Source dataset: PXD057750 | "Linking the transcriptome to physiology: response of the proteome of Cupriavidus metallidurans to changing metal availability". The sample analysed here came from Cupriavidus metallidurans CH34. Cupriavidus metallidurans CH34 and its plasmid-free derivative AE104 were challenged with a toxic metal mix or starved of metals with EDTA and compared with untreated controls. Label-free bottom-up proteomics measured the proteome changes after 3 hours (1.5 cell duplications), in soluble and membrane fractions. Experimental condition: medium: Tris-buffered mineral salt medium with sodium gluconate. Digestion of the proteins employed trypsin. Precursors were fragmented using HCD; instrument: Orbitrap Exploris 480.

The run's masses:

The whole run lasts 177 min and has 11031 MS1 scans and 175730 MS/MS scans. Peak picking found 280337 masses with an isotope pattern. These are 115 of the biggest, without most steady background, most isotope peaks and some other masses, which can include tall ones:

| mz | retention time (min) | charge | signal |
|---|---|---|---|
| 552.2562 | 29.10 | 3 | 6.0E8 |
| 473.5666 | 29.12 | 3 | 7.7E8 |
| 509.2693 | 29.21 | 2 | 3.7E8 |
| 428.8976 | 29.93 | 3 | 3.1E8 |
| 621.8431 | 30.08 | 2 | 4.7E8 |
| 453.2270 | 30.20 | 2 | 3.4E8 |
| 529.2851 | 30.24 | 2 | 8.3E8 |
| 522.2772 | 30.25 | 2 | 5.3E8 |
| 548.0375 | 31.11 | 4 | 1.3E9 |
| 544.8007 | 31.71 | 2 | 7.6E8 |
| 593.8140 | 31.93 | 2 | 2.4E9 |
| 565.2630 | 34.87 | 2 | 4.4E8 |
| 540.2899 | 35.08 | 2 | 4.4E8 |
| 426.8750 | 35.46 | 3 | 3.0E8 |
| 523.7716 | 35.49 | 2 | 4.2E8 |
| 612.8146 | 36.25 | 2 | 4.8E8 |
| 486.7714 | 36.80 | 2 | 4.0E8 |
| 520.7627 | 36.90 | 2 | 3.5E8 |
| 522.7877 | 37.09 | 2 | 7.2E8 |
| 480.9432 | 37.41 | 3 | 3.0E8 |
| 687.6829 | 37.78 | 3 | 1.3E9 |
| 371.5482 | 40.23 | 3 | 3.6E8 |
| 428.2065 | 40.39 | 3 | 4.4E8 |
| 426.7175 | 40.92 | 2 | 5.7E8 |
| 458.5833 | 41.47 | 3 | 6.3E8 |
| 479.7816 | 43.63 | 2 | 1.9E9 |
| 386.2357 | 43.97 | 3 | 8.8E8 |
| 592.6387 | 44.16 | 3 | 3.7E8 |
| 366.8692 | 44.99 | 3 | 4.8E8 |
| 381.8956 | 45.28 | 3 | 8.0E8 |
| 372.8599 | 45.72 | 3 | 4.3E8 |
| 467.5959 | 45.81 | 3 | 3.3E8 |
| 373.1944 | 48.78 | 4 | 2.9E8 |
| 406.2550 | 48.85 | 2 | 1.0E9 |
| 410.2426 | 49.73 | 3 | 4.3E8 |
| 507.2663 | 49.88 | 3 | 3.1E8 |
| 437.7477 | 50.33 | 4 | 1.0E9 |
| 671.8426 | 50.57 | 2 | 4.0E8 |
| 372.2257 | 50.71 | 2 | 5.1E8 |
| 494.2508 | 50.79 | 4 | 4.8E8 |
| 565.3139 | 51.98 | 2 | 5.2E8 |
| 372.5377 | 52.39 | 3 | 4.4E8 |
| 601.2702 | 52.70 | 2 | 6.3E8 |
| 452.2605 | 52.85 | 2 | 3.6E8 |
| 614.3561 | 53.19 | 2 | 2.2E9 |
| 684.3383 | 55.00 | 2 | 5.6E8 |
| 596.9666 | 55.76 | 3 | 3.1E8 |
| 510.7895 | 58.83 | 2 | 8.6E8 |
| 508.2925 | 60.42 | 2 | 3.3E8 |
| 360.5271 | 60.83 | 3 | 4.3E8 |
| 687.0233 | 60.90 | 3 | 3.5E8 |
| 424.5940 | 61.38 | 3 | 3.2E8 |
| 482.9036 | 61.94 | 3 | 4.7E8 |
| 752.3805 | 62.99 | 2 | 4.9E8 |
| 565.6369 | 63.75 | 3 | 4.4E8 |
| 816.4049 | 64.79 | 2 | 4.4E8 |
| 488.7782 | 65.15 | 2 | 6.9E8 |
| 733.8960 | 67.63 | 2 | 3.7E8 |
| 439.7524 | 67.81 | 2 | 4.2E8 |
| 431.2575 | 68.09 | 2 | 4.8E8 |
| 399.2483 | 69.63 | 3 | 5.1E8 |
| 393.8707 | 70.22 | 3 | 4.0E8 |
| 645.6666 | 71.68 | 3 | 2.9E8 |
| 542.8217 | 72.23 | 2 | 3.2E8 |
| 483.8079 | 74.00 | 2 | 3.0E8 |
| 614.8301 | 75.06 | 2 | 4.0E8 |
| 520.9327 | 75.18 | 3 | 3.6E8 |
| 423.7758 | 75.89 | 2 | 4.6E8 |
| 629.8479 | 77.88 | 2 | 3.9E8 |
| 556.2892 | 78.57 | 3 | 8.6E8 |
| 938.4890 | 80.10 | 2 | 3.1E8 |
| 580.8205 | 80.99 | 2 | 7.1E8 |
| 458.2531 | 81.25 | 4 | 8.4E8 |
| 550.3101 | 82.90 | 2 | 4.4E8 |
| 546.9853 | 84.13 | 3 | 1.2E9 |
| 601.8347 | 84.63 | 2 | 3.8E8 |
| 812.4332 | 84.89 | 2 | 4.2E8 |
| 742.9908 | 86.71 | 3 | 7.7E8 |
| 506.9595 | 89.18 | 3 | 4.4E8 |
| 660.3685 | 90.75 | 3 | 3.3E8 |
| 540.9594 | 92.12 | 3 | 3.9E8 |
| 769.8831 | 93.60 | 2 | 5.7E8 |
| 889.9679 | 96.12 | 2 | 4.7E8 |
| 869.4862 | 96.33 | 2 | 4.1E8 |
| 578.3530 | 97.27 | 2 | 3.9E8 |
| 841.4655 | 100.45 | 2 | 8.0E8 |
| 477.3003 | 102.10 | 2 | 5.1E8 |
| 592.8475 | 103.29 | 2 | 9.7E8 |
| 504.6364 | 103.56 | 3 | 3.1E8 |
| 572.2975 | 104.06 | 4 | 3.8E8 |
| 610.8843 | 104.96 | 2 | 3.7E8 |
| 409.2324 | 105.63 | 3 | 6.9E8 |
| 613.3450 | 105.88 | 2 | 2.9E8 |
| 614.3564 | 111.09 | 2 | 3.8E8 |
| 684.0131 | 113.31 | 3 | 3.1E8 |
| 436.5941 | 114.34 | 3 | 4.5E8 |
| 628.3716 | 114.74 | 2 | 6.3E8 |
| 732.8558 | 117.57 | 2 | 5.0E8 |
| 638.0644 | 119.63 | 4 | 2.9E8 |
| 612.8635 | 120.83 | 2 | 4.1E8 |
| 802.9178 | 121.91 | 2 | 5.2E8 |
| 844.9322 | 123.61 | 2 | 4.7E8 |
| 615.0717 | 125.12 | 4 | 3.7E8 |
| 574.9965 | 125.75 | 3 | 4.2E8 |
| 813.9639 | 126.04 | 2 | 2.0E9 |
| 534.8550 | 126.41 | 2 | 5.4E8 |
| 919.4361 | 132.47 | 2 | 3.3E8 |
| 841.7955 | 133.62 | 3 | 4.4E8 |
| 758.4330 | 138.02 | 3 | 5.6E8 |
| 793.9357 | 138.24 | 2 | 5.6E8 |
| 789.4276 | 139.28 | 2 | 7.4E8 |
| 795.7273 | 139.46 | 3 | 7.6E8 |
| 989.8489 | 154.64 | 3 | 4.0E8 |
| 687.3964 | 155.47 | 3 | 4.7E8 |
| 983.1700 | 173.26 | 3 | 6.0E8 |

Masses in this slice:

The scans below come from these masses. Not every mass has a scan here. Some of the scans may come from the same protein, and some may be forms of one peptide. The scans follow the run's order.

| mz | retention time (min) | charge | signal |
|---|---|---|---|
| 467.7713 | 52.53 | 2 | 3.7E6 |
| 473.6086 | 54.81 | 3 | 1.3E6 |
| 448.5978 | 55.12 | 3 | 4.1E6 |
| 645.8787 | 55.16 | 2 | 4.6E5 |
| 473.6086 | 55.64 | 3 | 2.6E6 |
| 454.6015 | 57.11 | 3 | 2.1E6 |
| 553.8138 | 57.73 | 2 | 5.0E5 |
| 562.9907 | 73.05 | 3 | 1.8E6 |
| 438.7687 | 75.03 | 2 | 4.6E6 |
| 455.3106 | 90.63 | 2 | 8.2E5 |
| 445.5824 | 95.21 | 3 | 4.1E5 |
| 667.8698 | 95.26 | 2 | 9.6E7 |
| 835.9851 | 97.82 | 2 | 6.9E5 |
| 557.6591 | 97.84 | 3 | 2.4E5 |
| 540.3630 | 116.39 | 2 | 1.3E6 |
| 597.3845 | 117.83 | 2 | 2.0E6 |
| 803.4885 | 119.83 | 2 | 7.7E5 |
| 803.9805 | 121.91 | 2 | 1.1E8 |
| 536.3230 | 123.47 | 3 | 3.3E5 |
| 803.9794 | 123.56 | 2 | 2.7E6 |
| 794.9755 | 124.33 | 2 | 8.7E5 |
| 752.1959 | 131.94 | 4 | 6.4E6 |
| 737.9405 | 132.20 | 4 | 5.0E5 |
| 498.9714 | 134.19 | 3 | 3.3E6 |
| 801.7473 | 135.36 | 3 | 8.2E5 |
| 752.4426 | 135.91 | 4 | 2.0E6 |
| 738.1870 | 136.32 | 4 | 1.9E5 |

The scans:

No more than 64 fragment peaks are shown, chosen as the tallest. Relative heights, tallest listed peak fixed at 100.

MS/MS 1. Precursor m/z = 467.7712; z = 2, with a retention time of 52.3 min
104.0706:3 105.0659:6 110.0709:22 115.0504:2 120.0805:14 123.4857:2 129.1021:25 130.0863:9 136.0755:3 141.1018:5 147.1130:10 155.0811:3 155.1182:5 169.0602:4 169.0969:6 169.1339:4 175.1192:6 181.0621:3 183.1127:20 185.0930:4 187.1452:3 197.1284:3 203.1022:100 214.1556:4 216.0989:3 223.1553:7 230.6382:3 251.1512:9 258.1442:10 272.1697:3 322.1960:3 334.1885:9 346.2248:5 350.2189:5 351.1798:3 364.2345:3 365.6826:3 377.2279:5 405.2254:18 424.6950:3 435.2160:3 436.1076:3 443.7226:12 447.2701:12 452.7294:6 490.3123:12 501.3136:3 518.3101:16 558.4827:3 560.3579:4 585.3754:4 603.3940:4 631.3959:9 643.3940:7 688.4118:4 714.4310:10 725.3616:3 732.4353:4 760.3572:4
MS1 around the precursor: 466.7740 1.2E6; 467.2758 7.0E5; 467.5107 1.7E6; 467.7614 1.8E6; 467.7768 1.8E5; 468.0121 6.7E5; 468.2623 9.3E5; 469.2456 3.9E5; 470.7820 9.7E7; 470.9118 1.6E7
Match: APVHILTPS, 98%
Identified fragments: 203.1022 y2, 334.1885 y6^2, 169.0969 b2, 405.2254 b4, 518.3101 b5, 631.3959 b6, 732.4353 b7, 185.0930 y2-H2O, 714.4310 b7-H2O, 141.1018 a2, 377.2279 a4, 490.3123 a5, 603.3940 a6, 169.1339 int(PV-CO), 197.1284 int(PV), 223.1553 int(HI-CO), 251.1512 int(HI), 350.2189 int(VHI), 364.2345 int(HIL), 447.2701 int(PVHI), 560.3579 int(PVHIL), 110.0709 imm H

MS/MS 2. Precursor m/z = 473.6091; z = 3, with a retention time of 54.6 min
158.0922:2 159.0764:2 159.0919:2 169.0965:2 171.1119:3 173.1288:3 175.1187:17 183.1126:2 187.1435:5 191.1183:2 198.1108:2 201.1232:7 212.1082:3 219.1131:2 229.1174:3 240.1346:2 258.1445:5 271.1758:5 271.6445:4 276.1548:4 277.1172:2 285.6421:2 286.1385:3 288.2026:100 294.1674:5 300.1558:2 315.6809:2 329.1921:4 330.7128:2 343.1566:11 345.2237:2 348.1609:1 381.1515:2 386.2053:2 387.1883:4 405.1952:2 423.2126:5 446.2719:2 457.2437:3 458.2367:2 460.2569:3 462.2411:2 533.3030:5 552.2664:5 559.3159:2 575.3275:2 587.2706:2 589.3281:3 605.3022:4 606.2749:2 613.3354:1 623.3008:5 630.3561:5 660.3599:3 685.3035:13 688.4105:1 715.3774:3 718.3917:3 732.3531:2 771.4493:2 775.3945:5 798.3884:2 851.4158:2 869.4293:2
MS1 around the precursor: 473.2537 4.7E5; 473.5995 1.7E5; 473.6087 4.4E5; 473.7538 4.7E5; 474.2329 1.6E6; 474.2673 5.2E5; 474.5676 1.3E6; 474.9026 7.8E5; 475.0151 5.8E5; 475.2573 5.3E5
Match: (+57.02)-APVHILTPSATVR, 20% / APVH(+57.02)ILTPSATVR, 20%
Too few site-determining ions to place the modification firmly.
Identified fragments, taking the likeliest candidate: 175.1187 y1, 446.2719 y4, 533.3030 y5, 630.3561 y6, 315.6809 y6^2, 462.2411 b4, 575.3275 b5, 688.4105 b6, 158.0922 y1-NH3, 613.3354 y6-NH3, 771.4493 b7-H2O

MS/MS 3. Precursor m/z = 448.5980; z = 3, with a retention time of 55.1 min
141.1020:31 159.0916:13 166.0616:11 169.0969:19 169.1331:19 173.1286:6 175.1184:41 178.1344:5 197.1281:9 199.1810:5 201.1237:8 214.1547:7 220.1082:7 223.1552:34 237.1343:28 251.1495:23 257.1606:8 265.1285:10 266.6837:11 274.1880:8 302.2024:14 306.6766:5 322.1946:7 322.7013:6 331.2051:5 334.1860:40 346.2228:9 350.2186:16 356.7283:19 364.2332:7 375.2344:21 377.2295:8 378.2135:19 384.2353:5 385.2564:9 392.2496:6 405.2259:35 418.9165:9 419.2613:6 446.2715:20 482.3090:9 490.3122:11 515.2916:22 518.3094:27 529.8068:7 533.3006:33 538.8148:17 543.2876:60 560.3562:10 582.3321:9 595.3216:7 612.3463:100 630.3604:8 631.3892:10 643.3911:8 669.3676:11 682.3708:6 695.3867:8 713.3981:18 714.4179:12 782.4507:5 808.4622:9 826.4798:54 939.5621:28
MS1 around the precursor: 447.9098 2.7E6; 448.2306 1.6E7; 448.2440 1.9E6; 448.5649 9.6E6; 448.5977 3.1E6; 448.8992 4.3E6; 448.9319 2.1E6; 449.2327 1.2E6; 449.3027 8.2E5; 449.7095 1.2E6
Match: unidentified

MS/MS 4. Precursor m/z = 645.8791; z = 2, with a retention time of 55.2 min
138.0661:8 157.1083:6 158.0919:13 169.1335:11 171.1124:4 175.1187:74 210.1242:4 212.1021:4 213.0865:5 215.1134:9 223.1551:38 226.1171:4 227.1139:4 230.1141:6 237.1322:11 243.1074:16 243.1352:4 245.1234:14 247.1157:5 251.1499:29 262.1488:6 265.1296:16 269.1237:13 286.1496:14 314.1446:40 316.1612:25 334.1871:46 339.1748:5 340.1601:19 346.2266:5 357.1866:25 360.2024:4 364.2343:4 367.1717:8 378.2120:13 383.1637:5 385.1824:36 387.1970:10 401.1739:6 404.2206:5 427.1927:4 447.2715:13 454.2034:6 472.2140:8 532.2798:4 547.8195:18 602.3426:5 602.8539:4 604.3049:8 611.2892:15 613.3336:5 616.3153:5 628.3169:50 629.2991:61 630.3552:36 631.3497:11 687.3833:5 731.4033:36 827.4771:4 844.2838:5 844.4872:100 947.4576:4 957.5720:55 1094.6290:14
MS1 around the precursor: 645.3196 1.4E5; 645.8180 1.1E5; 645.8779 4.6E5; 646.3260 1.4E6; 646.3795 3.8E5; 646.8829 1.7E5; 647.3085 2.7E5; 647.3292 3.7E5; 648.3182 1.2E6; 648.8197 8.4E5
Match: PVHILTPSATVR, 99%
Identified fragments: 175.1187 y1, 630.3552 y6, 731.4033 y7, 844.4872 y8, 957.5720 y9, 1094.6290 y10, 547.8195 y10^2, 334.1871 b3, 447.2715 b4, 157.1083 y1-H2O, 158.0919 y1-NH3, 613.3336 y6-NH3, 827.4771 b8-H2O, 169.1335 a2, 223.1551 int(HI-CO), 237.1322 int(VH), 251.1499 int(HI), 364.2343 int(HIL)

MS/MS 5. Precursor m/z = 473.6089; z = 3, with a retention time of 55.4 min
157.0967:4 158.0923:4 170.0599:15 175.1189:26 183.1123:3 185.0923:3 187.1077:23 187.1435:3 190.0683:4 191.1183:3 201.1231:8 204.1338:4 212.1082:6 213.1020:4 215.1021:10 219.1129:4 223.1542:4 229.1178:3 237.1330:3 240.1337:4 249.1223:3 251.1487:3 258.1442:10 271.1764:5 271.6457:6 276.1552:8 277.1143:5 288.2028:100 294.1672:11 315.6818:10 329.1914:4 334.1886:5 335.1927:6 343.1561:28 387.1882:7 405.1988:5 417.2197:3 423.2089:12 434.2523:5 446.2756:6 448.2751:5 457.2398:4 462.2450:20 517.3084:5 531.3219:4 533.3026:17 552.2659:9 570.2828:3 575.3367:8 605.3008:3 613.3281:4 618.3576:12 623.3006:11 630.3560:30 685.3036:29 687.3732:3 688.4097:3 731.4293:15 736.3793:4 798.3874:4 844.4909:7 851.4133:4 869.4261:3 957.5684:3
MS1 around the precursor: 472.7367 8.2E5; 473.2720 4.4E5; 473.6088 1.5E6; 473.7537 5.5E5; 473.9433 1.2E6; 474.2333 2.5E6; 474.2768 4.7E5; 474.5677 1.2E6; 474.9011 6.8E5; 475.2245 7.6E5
Against scan 4, this peptide measures about 128.06 Da heavier. Recurring here: that scan's y1, y6, y8 and y9. Shifted by that mass: that scan's b3 to 462.2450 (b4 here), b4 to 575.3367 (b5 here).
Match: (+57.02)-APVHILTPSATVR, 65% / APVH(+57.02)ILTPSATVR, 5%
Too few site-determining ions to place the modification firmly.
Identified fragments, taking the likeliest candidate: 175.1189 y1, 446.2756 y4, 533.3026 y5, 630.3560 y6, 315.6818 y6^2, 844.4909 y8, 957.5684 y9, 462.2450 b4, 575.3367 b5, 688.4097 b6, 158.0923 y1-NH3, 613.3281 y6-NH3, 434.2523 a4, 334.1886 int(PVH)

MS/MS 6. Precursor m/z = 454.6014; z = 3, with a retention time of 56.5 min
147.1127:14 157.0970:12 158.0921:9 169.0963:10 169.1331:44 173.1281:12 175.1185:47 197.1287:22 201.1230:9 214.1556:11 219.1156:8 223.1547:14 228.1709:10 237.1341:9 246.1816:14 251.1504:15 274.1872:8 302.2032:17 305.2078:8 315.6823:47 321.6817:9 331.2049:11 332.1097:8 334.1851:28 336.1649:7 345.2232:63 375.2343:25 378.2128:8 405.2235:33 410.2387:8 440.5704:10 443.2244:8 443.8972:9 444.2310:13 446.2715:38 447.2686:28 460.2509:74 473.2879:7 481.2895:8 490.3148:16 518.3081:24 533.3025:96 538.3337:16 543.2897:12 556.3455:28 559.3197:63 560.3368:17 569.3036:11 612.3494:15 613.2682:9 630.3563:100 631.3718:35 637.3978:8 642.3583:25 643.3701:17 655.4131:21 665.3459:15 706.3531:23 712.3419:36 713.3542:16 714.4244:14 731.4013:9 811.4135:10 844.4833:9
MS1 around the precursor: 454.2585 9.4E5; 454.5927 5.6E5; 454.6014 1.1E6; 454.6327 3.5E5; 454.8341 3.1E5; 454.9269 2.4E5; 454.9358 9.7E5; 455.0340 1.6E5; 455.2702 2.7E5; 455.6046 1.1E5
Against scan 4, this peptide measures about 71.04 Da heavier. Shared peaks include scan 4's y1, y6, y7 and y8. Moved by the same mass: that scan's b3 to 405.2235 (b4 here), b4 to 518.3081 (b5 here).
Match: APVHILTPSATVR, 99%
Identified fragments: 175.1185 y1, 274.1872 y2, 375.2343 y3, 446.2715 y4, 533.3025 y5, 630.3563 y6, 315.6823 y6^2, 731.4013 y7, 844.4833 y8, 169.0963 b2, 405.2235 b4, 518.3081 b5, 158.0921 y1-NH3, 612.3494 y6-H2O, 714.4244 b7-H2O, 490.3148 a5, 334.1851 int(PVH), 447.2686 int(PVHI)

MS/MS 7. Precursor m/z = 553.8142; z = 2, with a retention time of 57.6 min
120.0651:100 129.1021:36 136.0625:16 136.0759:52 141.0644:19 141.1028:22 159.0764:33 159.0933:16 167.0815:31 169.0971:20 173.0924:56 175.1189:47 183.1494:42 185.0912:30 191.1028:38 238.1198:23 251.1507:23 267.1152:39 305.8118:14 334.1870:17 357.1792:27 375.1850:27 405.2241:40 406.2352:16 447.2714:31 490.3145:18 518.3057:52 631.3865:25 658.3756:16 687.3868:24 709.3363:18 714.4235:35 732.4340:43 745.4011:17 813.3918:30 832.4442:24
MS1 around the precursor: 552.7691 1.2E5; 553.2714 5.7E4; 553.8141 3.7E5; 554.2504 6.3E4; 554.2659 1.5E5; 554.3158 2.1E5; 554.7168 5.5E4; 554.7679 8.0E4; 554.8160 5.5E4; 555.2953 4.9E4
Relative to scan 1, this peptide measures about 172.09 Da heavier. Recurring here: scan 1's b2, b4, b5, b6 and b7. Shifted by that mass: scan 1's y2 to 375.1850 (y4 here).
Match: APVHILTPSAT, 99%
Identified fragments: 120.0651 y1, 191.1028 y2, 375.1850 y4, 169.0971 b2, 405.2241 b4, 518.3057 b5, 631.3865 b6, 732.4340 b7, 173.0924 y2-H2O, 357.1792 y4-H2O, 714.4235 b7-H2O, 141.1028 a2, 490.3145 a5, 141.0644 int(SA-H2O), 159.0764 int(SA), 167.0815 int(PS-H2O), 185.0912 int(PS), 251.1507 int(HI), 334.1870 int(PVH), 447.2714 int(PVHI)

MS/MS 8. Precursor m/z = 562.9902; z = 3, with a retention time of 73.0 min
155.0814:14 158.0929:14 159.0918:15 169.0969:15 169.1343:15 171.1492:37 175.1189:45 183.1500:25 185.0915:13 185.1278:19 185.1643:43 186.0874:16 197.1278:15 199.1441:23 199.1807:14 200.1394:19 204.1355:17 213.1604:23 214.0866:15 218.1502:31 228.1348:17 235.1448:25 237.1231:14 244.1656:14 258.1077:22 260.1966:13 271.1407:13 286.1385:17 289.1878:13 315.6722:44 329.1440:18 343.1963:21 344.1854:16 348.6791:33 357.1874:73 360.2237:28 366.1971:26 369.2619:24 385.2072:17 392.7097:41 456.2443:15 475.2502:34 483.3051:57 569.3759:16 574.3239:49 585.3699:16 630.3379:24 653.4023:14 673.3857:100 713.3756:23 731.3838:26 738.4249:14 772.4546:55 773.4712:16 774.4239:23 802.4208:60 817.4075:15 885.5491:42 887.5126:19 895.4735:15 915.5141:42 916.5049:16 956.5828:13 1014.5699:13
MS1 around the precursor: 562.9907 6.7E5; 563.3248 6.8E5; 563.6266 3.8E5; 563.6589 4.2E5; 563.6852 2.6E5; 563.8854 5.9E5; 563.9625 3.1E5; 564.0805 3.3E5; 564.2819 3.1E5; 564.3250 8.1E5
Match: RIVNM(+15.99)TALVVVDAAAK, 99%
Identified fragments: 218.1502 y2, 289.1878 y3, 360.2237 y4, 475.2502 y5, 574.3239 y6, 673.3857 y7, 772.4546 y8, 885.5491 y9, 956.5828 y10, 369.2619 b3, 483.3051 b4, 630.3379 b5, 315.6722 b5^2, 731.3838 b6, 366.1971 b6^2, 802.4208 b7, 915.5141 b8, 1014.5699 b9, 200.1394 y2-H2O, 343.1963 y4-NH3, 713.3756 b6-H2O, 357.1874 b6-H2O^2, 738.4249 b7-CH4SO, 392.7097 b7-H2O^2, 774.4239 a7, 887.5126 a8, 171.1492 int(VV-CO), 185.1278 int(AL), 185.1643 int(IV-CO), 199.1441 int(VV), 213.1604 int(IV), 258.1077 int(DAA), 286.1385 int(VDA), 329.1440 int(DAAA), 385.2072 int(VVDA)

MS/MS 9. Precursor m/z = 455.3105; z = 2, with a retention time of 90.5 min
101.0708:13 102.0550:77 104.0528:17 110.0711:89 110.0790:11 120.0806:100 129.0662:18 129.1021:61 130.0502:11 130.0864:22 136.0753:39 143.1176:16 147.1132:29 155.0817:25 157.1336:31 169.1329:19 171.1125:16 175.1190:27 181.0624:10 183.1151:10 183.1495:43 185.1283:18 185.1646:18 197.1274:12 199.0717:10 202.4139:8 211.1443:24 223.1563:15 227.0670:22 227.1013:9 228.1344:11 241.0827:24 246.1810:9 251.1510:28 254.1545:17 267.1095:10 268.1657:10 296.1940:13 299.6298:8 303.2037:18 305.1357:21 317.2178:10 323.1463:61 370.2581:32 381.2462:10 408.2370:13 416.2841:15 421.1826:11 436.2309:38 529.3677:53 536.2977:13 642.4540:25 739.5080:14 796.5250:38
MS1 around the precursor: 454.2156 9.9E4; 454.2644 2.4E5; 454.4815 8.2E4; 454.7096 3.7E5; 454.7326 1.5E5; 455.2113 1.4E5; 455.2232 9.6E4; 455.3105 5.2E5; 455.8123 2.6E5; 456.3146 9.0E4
Match: IGPILLGVK, 99%
Identified fragments: 147.1132 y1, 246.1810 y2, 303.2037 y3, 416.2841 y4, 529.3677 y5, 642.4540 y6, 739.5080 y7, 370.2581 y7^2, 796.5250 y8, 171.1125 b2, 268.1657 b3, 381.2462 b4, 129.1021 y1-H2O, 130.0864 y1-NH3, 143.1176 a2

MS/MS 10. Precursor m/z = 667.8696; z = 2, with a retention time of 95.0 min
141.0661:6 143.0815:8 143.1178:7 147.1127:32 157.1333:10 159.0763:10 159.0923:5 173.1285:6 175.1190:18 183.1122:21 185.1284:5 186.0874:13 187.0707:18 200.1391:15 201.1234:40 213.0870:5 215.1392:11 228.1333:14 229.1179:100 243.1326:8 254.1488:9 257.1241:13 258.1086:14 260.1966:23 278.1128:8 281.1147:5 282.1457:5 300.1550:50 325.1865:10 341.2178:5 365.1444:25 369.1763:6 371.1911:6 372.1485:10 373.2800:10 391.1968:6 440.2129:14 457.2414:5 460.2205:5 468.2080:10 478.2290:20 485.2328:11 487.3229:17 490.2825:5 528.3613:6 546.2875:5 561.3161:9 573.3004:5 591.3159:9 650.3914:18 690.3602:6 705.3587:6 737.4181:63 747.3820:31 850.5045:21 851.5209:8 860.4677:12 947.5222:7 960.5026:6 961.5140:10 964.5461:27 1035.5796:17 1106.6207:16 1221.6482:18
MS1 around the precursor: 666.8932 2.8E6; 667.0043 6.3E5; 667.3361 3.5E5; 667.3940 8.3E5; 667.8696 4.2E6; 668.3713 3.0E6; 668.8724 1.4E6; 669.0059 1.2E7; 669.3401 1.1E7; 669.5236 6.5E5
Match: IDAANISYNLLK, 99%
Identified fragments: 147.1127 y1, 260.1966 y2, 373.2800 y3, 487.3229 y4, 650.3914 y5, 737.4181 y6, 850.5045 y7, 964.5461 y8, 1035.5796 y9, 1106.6207 y10, 1221.6482 y11, 229.1179 b2, 300.1550 b3, 371.1911 b4, 485.2328 b5, 947.5222 y8-NH3, 282.1457 b3-H2O, 468.2080 b5-NH3, 201.1234 a2, 457.2414 a5, 143.0815 int(AA), 159.0763 int(DA-CO), 186.0874 int(AN), 187.0707 int(DA), 200.1391 int(NI-CO), 228.1333 int(NI), 257.1241 int(AAN), 258.1086 int(DAA), 278.1128 int(YN), 341.2178 int(NLL), 365.1444 int(SYN), 372.1485 int(DAAN), 391.1968 int(YNL), 478.2290 int(NISY)

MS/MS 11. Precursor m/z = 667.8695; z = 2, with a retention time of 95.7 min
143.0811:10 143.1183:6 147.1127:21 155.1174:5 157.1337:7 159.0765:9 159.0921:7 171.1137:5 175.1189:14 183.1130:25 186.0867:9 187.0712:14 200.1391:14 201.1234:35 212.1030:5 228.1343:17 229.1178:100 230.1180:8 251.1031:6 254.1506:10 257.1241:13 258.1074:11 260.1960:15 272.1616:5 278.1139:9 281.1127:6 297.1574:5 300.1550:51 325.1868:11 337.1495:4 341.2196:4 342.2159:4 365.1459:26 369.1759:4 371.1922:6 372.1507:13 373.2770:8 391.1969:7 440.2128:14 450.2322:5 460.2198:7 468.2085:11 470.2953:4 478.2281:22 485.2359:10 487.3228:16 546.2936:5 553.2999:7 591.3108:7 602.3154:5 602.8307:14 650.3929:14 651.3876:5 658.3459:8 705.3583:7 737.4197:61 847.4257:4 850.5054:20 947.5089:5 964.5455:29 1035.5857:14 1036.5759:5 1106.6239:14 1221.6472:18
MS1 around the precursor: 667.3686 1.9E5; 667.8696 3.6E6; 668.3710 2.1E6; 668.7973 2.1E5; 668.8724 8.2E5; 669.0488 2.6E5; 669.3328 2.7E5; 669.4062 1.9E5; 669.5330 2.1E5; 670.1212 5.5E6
The same precursor as scan 10. The peaks in common include scan 10's y4, y5, y6, y7, y8, y9, y10 and y11.
Match: IDAANISYNLLK, 99%
Identified fragments: 147.1127 y1, 260.1960 y2, 373.2770 y3, 487.3228 y4, 650.3929 y5, 737.4197 y6, 850.5054 y7, 964.5455 y8, 1035.5857 y9, 1106.6239 y10, 1221.6472 y11, 229.1178 b2, 300.1550 b3, 371.1922 b4, 485.2359 b5, 470.2953 y4-NH3, 947.5089 y8-NH3, 602.3154 y11-H2O^2, 468.2085 b5-NH3, 201.1234 a2, 272.1616 a3, 143.0811 int(AA), 159.0765 int(DA-CO), 186.0867 int(AN), 187.0712 int(DA), 200.1391 int(NI-CO), 228.1343 int(NI), 251.1031 int(SY), 257.1241 int(AAN), 258.1074 int(DAA), 278.1139 int(YN), 341.2196 int(NLL), 365.1459 int(SYN), 372.1507 int(DAAN), 391.1969 int(YNL), 478.2281 int(NISY)

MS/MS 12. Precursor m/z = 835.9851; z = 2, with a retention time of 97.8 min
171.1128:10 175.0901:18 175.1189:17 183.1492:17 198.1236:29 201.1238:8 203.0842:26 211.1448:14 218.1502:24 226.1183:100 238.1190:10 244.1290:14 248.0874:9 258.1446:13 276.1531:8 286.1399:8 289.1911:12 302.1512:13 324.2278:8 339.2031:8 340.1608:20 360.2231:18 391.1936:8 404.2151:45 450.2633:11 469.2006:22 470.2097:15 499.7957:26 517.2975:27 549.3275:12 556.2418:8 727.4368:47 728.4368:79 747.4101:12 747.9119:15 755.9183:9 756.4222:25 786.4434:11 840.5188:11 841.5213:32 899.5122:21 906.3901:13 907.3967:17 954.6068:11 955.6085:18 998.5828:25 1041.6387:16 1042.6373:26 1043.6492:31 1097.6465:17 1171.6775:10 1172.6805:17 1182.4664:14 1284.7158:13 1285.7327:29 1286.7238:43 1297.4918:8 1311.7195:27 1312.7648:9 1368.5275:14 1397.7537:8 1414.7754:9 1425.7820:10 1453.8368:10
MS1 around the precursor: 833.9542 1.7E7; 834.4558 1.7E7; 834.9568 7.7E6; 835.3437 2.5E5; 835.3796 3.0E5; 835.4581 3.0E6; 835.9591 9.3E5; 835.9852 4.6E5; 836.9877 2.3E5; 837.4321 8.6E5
Compared with scan 8, the neutral mass is about 15.99 Da lighter. The peaks in common include scan 8's y2, y3 and y4. Shifted by that mass: scan 8's b7 to 786.4434, b8 to 899.5122, b9 to 998.5828.
Match: RIVNMTALVVVDAAAK, 90%
Identified fragments: 218.1502 y2, 289.1911 y3, 360.2231 y4, 786.4434 b7, 899.5122 b8, 450.2633 b8^2, 998.5828 b9, 499.7957 b9^2, 1097.6465 b10, 549.3275 b10^2, 1311.7195 b12, 1453.8368 b14, 201.1238 y2-NH3, 1284.7158 y13-H2O

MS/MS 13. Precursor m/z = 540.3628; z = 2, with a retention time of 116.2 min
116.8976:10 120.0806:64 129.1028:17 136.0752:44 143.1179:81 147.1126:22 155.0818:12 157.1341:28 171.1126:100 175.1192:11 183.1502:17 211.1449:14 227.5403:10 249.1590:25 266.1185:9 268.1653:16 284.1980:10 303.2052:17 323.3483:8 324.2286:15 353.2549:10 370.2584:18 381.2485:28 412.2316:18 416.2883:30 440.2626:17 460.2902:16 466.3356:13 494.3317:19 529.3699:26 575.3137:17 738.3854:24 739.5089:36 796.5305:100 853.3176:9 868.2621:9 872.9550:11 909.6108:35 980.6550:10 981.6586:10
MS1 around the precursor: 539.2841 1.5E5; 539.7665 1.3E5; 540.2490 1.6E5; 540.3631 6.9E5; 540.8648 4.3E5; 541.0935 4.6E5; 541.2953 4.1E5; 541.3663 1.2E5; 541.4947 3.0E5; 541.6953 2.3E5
Compared with scan 9, this peptide measures about 170.10 Da heavier. The peaks in common include that scan's y1, y3, y4, y5, y7, y7^2 and y8.
Match: VAIGPILLGVK, 99%
Identified fragments: 147.1126 y1, 303.2052 y3, 416.2883 y4, 529.3699 y5, 739.5089 y7, 370.2584 y7^2, 796.5305 y8, 909.6108 y9, 980.6550 y10, 171.1126 b2, 284.1980 b3, 129.1028 y1-H2O, 143.1179 a2, 155.0818 int(GP), 183.1502 int(PI-CO), 211.1449 int(PI), 268.1653 int(IGP), 324.2286 int(PIL), 381.2485 int(IGPI), 494.3317 int(PILLG), 981.6586 y10 iso1

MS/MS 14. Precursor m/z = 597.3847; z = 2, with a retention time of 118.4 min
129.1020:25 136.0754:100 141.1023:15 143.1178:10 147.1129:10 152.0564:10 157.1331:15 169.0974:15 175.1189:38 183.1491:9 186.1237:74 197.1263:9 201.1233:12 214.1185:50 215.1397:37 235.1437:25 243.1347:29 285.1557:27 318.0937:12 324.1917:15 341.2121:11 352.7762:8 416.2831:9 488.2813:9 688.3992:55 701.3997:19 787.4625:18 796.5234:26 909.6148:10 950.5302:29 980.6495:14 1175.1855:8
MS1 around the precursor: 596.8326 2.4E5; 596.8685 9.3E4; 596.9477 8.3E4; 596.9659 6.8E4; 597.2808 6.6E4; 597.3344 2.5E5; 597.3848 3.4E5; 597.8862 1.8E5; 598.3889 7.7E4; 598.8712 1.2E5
Relative to scan 13, this peptide measures about 114.04 Da heavier. Shared peaks include that scan's y1, y4, y8, y9 and y10. Shifted by that mass: scan 13's b2 to 285.1557 (b3 here).
Match: NVAIGPILLGVK, 90%
Identified fragments: 147.1129 y1, 416.2831 y4, 796.5234 y8, 909.6148 y9, 980.6495 y10, 214.1185 b2, 285.1557 b3, 129.1020 y1-H2O, 186.1237 a2

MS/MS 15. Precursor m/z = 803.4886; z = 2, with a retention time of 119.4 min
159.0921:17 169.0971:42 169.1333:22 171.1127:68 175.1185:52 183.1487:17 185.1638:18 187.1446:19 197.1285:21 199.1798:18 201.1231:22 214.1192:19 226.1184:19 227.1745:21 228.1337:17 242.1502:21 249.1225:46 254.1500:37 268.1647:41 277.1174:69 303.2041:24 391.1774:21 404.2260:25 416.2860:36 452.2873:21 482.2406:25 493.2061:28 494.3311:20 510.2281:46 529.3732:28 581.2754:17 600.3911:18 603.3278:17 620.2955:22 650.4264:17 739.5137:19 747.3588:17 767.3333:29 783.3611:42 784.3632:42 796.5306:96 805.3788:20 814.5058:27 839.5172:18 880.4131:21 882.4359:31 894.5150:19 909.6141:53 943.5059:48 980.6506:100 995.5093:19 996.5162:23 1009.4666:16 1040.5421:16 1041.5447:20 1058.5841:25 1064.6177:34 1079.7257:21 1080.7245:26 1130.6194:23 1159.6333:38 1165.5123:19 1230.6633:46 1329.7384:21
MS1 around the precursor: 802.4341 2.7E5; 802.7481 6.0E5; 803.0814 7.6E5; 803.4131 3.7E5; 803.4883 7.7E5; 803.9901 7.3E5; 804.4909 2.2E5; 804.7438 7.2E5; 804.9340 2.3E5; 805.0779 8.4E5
Relative to scan 14, the neutral mass is about 412.21 Da heavier. Shared peaks include scan 14's y4, y8, y9 and y10.
Match: VAAGNNVAIGPILLGVK, 99%
Identified fragments: 303.2041 y3, 416.2860 y4, 529.3732 y5, 739.5137 y7, 796.5306 y8, 909.6141 y9, 980.6506 y10, 1079.7257 y11, 171.1127 b2, 242.1502 b3, 510.2281 b6-NH3, 494.3311 int(PILLG), 1080.7245 y11 iso1
Probably mixed in: APVPGLYEVNVSGQLVYTDATGR (3+, m/z 802.75): 169.0971 b2, 175.1185 y1, 268.1647 b3, 404.2260 y4, 783.3611 y7, 882.4359 y8, 1040.5421 b10

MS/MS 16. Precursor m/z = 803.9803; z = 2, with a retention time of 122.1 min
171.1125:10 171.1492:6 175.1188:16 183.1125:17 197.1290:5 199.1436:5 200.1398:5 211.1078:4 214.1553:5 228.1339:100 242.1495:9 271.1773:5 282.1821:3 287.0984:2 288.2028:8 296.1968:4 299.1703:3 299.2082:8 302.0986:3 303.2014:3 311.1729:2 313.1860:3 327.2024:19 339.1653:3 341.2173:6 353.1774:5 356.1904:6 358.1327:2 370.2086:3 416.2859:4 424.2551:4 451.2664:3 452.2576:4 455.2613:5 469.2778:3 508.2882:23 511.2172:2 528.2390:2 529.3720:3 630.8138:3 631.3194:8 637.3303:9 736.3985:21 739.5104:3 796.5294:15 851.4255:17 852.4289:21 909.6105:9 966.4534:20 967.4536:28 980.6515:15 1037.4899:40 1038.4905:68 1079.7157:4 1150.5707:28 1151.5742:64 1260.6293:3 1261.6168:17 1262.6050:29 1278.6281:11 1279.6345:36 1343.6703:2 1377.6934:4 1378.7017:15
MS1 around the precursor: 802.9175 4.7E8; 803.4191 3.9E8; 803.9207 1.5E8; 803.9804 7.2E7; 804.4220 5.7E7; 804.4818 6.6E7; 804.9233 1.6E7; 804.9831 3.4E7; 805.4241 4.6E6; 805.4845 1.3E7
Match: VAAGNN(+0.98)VAIGPILLGVK, 50% / VAAGN(+0.98)NVAIGPILLGVK, 40%
Too few site-determining ions to place the modification firmly.
Identified fragments, taking the likeliest candidate: 303.2014 y3, 416.2859 y4, 529.3720 y5, 739.5104 y7, 796.5294 y8, 909.6105 y9, 980.6515 y10, 1079.7157 y11, 171.1125 b2, 242.1495 b3, 299.1703 b4, 528.2390 b6, 511.2172 b6-NH3, 851.4255 b10-NH3, 214.1553 a3, 271.1773 a4

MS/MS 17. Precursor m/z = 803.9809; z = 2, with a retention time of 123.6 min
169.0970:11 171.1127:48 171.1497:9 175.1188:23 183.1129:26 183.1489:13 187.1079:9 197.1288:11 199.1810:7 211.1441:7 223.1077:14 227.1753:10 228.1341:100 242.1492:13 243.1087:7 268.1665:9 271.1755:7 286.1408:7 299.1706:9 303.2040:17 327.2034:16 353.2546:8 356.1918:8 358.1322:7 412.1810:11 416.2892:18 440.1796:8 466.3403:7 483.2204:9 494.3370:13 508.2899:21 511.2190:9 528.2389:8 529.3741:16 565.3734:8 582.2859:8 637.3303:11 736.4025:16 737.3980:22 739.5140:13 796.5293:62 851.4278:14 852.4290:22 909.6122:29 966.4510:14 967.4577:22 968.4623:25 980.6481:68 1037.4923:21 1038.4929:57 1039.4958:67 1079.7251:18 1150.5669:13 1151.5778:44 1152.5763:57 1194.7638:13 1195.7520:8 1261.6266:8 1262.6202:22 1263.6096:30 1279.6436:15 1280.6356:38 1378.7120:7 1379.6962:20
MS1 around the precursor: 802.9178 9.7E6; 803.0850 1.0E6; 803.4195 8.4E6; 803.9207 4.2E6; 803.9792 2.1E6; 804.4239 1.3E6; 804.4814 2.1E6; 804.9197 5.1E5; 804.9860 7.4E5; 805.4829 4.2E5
Relative to scan 15, this peptide measures about 0.98 Da heavier. The peaks in common include that scan's y3, y4, y5, y7, y8, y9, y10 and y11.
Match: VAAGNN(+0.98)VAIGPILLGVK, 90% / VAAGN(+0.98)NVAIGPILLGVK, 10%
Too few site-determining ions to place the modification firmly.
Identified fragments, taking the likeliest candidate: 303.2040 y3, 416.2892 y4, 529.3741 y5, 739.5140 y7, 796.5293 y8, 909.6122 y9, 980.6481 y10, 1079.7251 y11, 1194.7638 y12, 171.1127 b2, 242.1492 b3, 299.1706 b4, 528.2389 b6, 511.2190 b6-NH3, 851.4278 b10-NH3, 271.1755 a4, 243.1087 int(AGN), 268.1665 int(IGP), 286.1408 int(N(+0.98)VA), 494.3370 int(PILLG)

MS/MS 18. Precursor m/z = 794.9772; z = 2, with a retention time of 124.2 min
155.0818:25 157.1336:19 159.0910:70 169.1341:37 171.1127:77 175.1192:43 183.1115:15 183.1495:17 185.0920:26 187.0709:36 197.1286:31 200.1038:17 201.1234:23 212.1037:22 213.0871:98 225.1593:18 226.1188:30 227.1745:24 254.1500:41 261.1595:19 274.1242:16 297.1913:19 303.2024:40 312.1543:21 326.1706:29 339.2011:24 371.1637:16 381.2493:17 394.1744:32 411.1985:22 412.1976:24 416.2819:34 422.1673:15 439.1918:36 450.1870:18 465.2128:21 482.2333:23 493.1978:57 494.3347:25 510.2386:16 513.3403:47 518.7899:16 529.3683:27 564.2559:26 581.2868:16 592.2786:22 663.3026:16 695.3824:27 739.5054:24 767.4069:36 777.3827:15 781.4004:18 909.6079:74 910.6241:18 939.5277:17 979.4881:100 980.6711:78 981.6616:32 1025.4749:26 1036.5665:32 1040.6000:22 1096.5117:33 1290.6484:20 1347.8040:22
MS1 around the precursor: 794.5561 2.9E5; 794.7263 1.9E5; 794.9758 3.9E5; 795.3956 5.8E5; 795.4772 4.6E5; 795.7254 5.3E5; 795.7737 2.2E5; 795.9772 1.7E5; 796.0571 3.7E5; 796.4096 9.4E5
Match: VAAGN(-17.03)NVAIGPILLGVK, 35% / VAAGNN(-17.03)VAIGPILLGVK, 35%
Too few site-determining ions to place the modification firmly.
Identified fragments, taking the likeliest candidate: 303.2024 y3, 416.2819 y4, 529.3683 y5, 739.5054 y7, 909.6079 y9, 1347.8040 y14, 171.1127 b2, 510.2386 b6, 493.1978 b6-NH3, 592.2786 b7-NH3, 663.3026 b8-NH3, 482.2333 a6, 200.1038 int(AAG), 339.2011 int(AIGP), 381.2493 int(IGPI), 494.3347 int(PILLG)

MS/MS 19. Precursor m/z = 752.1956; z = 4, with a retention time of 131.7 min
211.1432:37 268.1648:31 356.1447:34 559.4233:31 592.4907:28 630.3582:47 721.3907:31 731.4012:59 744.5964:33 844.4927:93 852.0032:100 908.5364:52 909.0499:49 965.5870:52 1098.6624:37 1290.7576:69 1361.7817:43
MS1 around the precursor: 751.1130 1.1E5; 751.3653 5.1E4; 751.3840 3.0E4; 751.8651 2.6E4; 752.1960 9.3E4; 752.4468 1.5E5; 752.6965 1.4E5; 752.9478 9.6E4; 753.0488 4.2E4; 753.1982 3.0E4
Match: VAAGNNVAIGPILLGVK(+57.02)APVHILTPSATVR, 35%
Identified fragments: 630.3582 y6, 731.4012 y7, 844.4927 y8, 1290.7576 y12, 1361.7817 y13, 852.0032 y16^2, 908.5364 y17^2, 1098.6624 y21^2, 211.1432 int(PI), 268.1648 int(IGP)

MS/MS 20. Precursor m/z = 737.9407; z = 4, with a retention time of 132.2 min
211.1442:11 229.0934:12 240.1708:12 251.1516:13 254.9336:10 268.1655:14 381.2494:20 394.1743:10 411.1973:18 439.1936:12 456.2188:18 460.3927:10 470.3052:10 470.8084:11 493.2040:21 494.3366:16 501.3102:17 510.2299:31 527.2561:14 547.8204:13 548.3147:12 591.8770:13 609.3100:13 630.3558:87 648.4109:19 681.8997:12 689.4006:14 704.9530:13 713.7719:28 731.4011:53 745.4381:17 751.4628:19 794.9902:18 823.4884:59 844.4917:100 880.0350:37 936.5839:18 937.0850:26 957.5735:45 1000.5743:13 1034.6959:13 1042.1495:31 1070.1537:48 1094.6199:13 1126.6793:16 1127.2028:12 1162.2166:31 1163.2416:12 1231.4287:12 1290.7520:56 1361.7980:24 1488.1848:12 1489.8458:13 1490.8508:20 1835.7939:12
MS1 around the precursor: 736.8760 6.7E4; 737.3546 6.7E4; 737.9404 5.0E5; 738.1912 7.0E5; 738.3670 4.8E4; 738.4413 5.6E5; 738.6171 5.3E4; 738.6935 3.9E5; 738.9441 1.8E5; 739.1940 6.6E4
Relative to scan 6, the neutral mass is about 1586.95 Da heavier. The peaks in common include that scan's y6, y7 and y8.
Match: VAAGNNVAIGPILLGVKAPVHILTPSATVR, 99%
Identified fragments: 630.3558 y6, 731.4011 y7, 844.4917 y8, 957.5735 y9, 1094.6199 y10, 547.8204 y10^2, 1290.7520 y12, 1361.7980 y13, 745.4381 y14^2, 794.9902 y15^2, 823.4884 y16^2, 880.0350 y17^2, 936.5839 y18^2, 1070.1537 y21^2, 713.7719 y21^3, 1126.6793 y22^2, 751.4628 y22^3, 1162.2166 y23^2, 527.2561 b6, 510.2299 b6-NH3, 609.3100 b7-NH3, 211.1442 int(PI), 229.0934 int(NN), 251.1516 int(HI), 268.1655 int(IGP), 381.2494 int(IGPI), 494.3366 int(PILLG), 937.0850 y18^2 iso1

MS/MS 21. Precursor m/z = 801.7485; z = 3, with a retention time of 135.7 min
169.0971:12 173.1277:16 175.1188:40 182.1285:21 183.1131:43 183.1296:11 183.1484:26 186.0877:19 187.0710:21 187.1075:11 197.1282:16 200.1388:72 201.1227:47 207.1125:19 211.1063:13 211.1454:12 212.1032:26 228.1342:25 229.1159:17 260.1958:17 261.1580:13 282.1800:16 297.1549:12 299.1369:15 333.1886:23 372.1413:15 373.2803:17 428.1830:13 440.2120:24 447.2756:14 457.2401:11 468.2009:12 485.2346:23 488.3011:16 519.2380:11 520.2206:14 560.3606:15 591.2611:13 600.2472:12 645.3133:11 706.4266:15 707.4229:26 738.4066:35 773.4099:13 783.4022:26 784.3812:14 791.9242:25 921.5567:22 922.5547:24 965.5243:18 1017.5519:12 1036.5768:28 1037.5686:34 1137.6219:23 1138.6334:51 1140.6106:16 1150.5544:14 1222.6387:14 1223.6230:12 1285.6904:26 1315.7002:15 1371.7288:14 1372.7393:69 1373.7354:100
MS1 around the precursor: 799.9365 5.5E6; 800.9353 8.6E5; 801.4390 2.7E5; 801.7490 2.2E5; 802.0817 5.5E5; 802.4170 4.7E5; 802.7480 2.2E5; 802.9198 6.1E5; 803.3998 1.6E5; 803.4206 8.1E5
Match: GEANLLVC(+57.02)PNIDAANISYN(+0.98)LLK, 85%
Identified fragments: 260.1958 y2, 373.2803 y3, 488.3011 y4, 738.4066 y6, 965.5243 y8, 1036.5768 y9, 1222.6387 y11, 187.0710 b2, 485.2346 b5, 468.2009 b5-NH3, 457.2401 a5

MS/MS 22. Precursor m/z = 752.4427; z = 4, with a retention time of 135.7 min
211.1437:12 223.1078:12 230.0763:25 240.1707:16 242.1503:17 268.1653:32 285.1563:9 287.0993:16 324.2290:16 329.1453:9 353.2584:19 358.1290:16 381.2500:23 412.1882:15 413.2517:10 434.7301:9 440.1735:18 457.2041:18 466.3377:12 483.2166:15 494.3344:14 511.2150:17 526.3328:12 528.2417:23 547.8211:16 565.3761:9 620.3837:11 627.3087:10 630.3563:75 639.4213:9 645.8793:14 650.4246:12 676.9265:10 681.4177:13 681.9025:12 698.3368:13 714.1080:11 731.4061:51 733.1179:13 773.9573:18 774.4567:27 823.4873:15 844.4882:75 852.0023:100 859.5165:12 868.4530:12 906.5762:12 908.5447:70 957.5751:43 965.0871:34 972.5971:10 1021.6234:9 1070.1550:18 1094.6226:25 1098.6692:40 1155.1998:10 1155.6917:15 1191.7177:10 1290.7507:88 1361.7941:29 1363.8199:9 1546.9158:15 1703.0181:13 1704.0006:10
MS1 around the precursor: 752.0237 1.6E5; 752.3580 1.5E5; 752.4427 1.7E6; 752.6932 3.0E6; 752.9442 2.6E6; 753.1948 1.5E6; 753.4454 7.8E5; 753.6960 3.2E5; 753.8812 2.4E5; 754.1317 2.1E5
Match: no reliable match

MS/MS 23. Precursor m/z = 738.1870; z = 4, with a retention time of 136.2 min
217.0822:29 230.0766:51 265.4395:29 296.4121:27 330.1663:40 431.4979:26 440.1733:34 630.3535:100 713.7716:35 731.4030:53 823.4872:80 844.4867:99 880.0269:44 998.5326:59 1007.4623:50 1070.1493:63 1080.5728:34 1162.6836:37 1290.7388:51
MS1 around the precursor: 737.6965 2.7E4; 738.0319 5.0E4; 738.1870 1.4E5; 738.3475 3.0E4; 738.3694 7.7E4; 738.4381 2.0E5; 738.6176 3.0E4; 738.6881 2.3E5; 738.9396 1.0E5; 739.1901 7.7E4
Match: VAAGN(+0.98)NVAIGPILLGVKAPVHILTPSATVR, 30% / VAAGNN(+0.98)VAIGPILLGVKAPVHILTPSATVR, 30%
Identified fragments, taking the likeliest candidate: 630.3535 y6, 731.4030 y7, 844.4867 y8, 1290.7388 y12, 823.4872 y16^2, 880.0269 y17^2, 1070.1493 y21^2, 713.7716 y21^3, 230.0766 int(N(+0.98)N)

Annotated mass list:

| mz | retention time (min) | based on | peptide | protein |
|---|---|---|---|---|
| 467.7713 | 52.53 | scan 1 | APVHILTPS | maeB1 |
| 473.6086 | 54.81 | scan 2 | (+57.02)-APVHILTPSATVR (only a guess) | maeB1, if the peptide is right |
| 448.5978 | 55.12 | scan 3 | no label | - |
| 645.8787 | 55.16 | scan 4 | PVHILTPSATVR | maeB1 |
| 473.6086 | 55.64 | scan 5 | (+57.02)-APVHILTPSATVR (uncertain) | maeB1, if the peptide is right |
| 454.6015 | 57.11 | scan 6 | APVHILTPSATVR | maeB1 |
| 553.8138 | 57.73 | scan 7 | APVHILTPSAT | maeB1 |
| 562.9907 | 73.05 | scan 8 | RIVNM(+15.99)TALVVVDAAAK | maeB1 |
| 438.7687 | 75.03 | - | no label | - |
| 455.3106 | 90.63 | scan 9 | IGPILLGVK | maeB1 |
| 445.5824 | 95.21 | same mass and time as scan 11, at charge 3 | IDAANISYNLLK | maeB1 |
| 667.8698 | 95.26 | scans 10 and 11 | IDAANISYNLLK | maeB1 |
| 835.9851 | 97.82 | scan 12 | RIVNMTALVVVDAAAK | maeB1 |
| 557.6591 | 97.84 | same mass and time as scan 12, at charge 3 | RIVNMTALVVVDAAAK | maeB1 |
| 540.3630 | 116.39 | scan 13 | VAIGPILLGVK | maeB1 |
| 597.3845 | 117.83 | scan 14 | NVAIGPILLGVK | maeB1 |
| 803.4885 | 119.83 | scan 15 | VAAGNNVAIGPILLGVK | maeB1 |
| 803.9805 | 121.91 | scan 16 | VAAGNN(+0.98)VAIGPILLGVK (site uncertain) | maeB1 |
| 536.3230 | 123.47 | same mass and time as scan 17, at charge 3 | VAAGNN(+0.98)VAIGPILLGVK (site uncertain) | maeB1 |
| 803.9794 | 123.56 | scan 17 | VAAGNN(+0.98)VAIGPILLGVK (site uncertain) | maeB1 |
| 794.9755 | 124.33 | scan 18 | VAAGN(-17.03)NVAIGPILLGVK (only a guess) | maeB1, if the peptide is right |
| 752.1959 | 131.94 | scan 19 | VAAGNNVAIGPILLGVK(+57.02)APVHILTPSATVR (only a guess) | maeB1, if the peptide is right |
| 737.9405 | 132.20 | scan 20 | VAAGNNVAIGPILLGVKAPVHILTPSATVR | maeB1 |
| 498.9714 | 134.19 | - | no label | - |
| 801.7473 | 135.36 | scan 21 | GEANLLVC(+57.02)PNIDAANISYN(+0.98)LLK | maeB1 |
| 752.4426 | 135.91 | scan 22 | no label | - |
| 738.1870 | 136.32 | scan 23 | VAAGN(+0.98)NVAIGPILLGVKAPVHILTPSATVR (only a guess) | maeB1, if the peptide is right |

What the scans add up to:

- Scans 1, 4, 6, 7, 8, 9, 10, 11, 12, 13, 14, 15, 16, 17, 20 and 21: 12 peptides of Fused malic enzyme oxidoreductase phosphotransacetylase (maeB1, Q1LIV8). These scans cover residues 793-860 of its 861 residues. Scans 2, 5, 18, 19 and 23 may belong here too.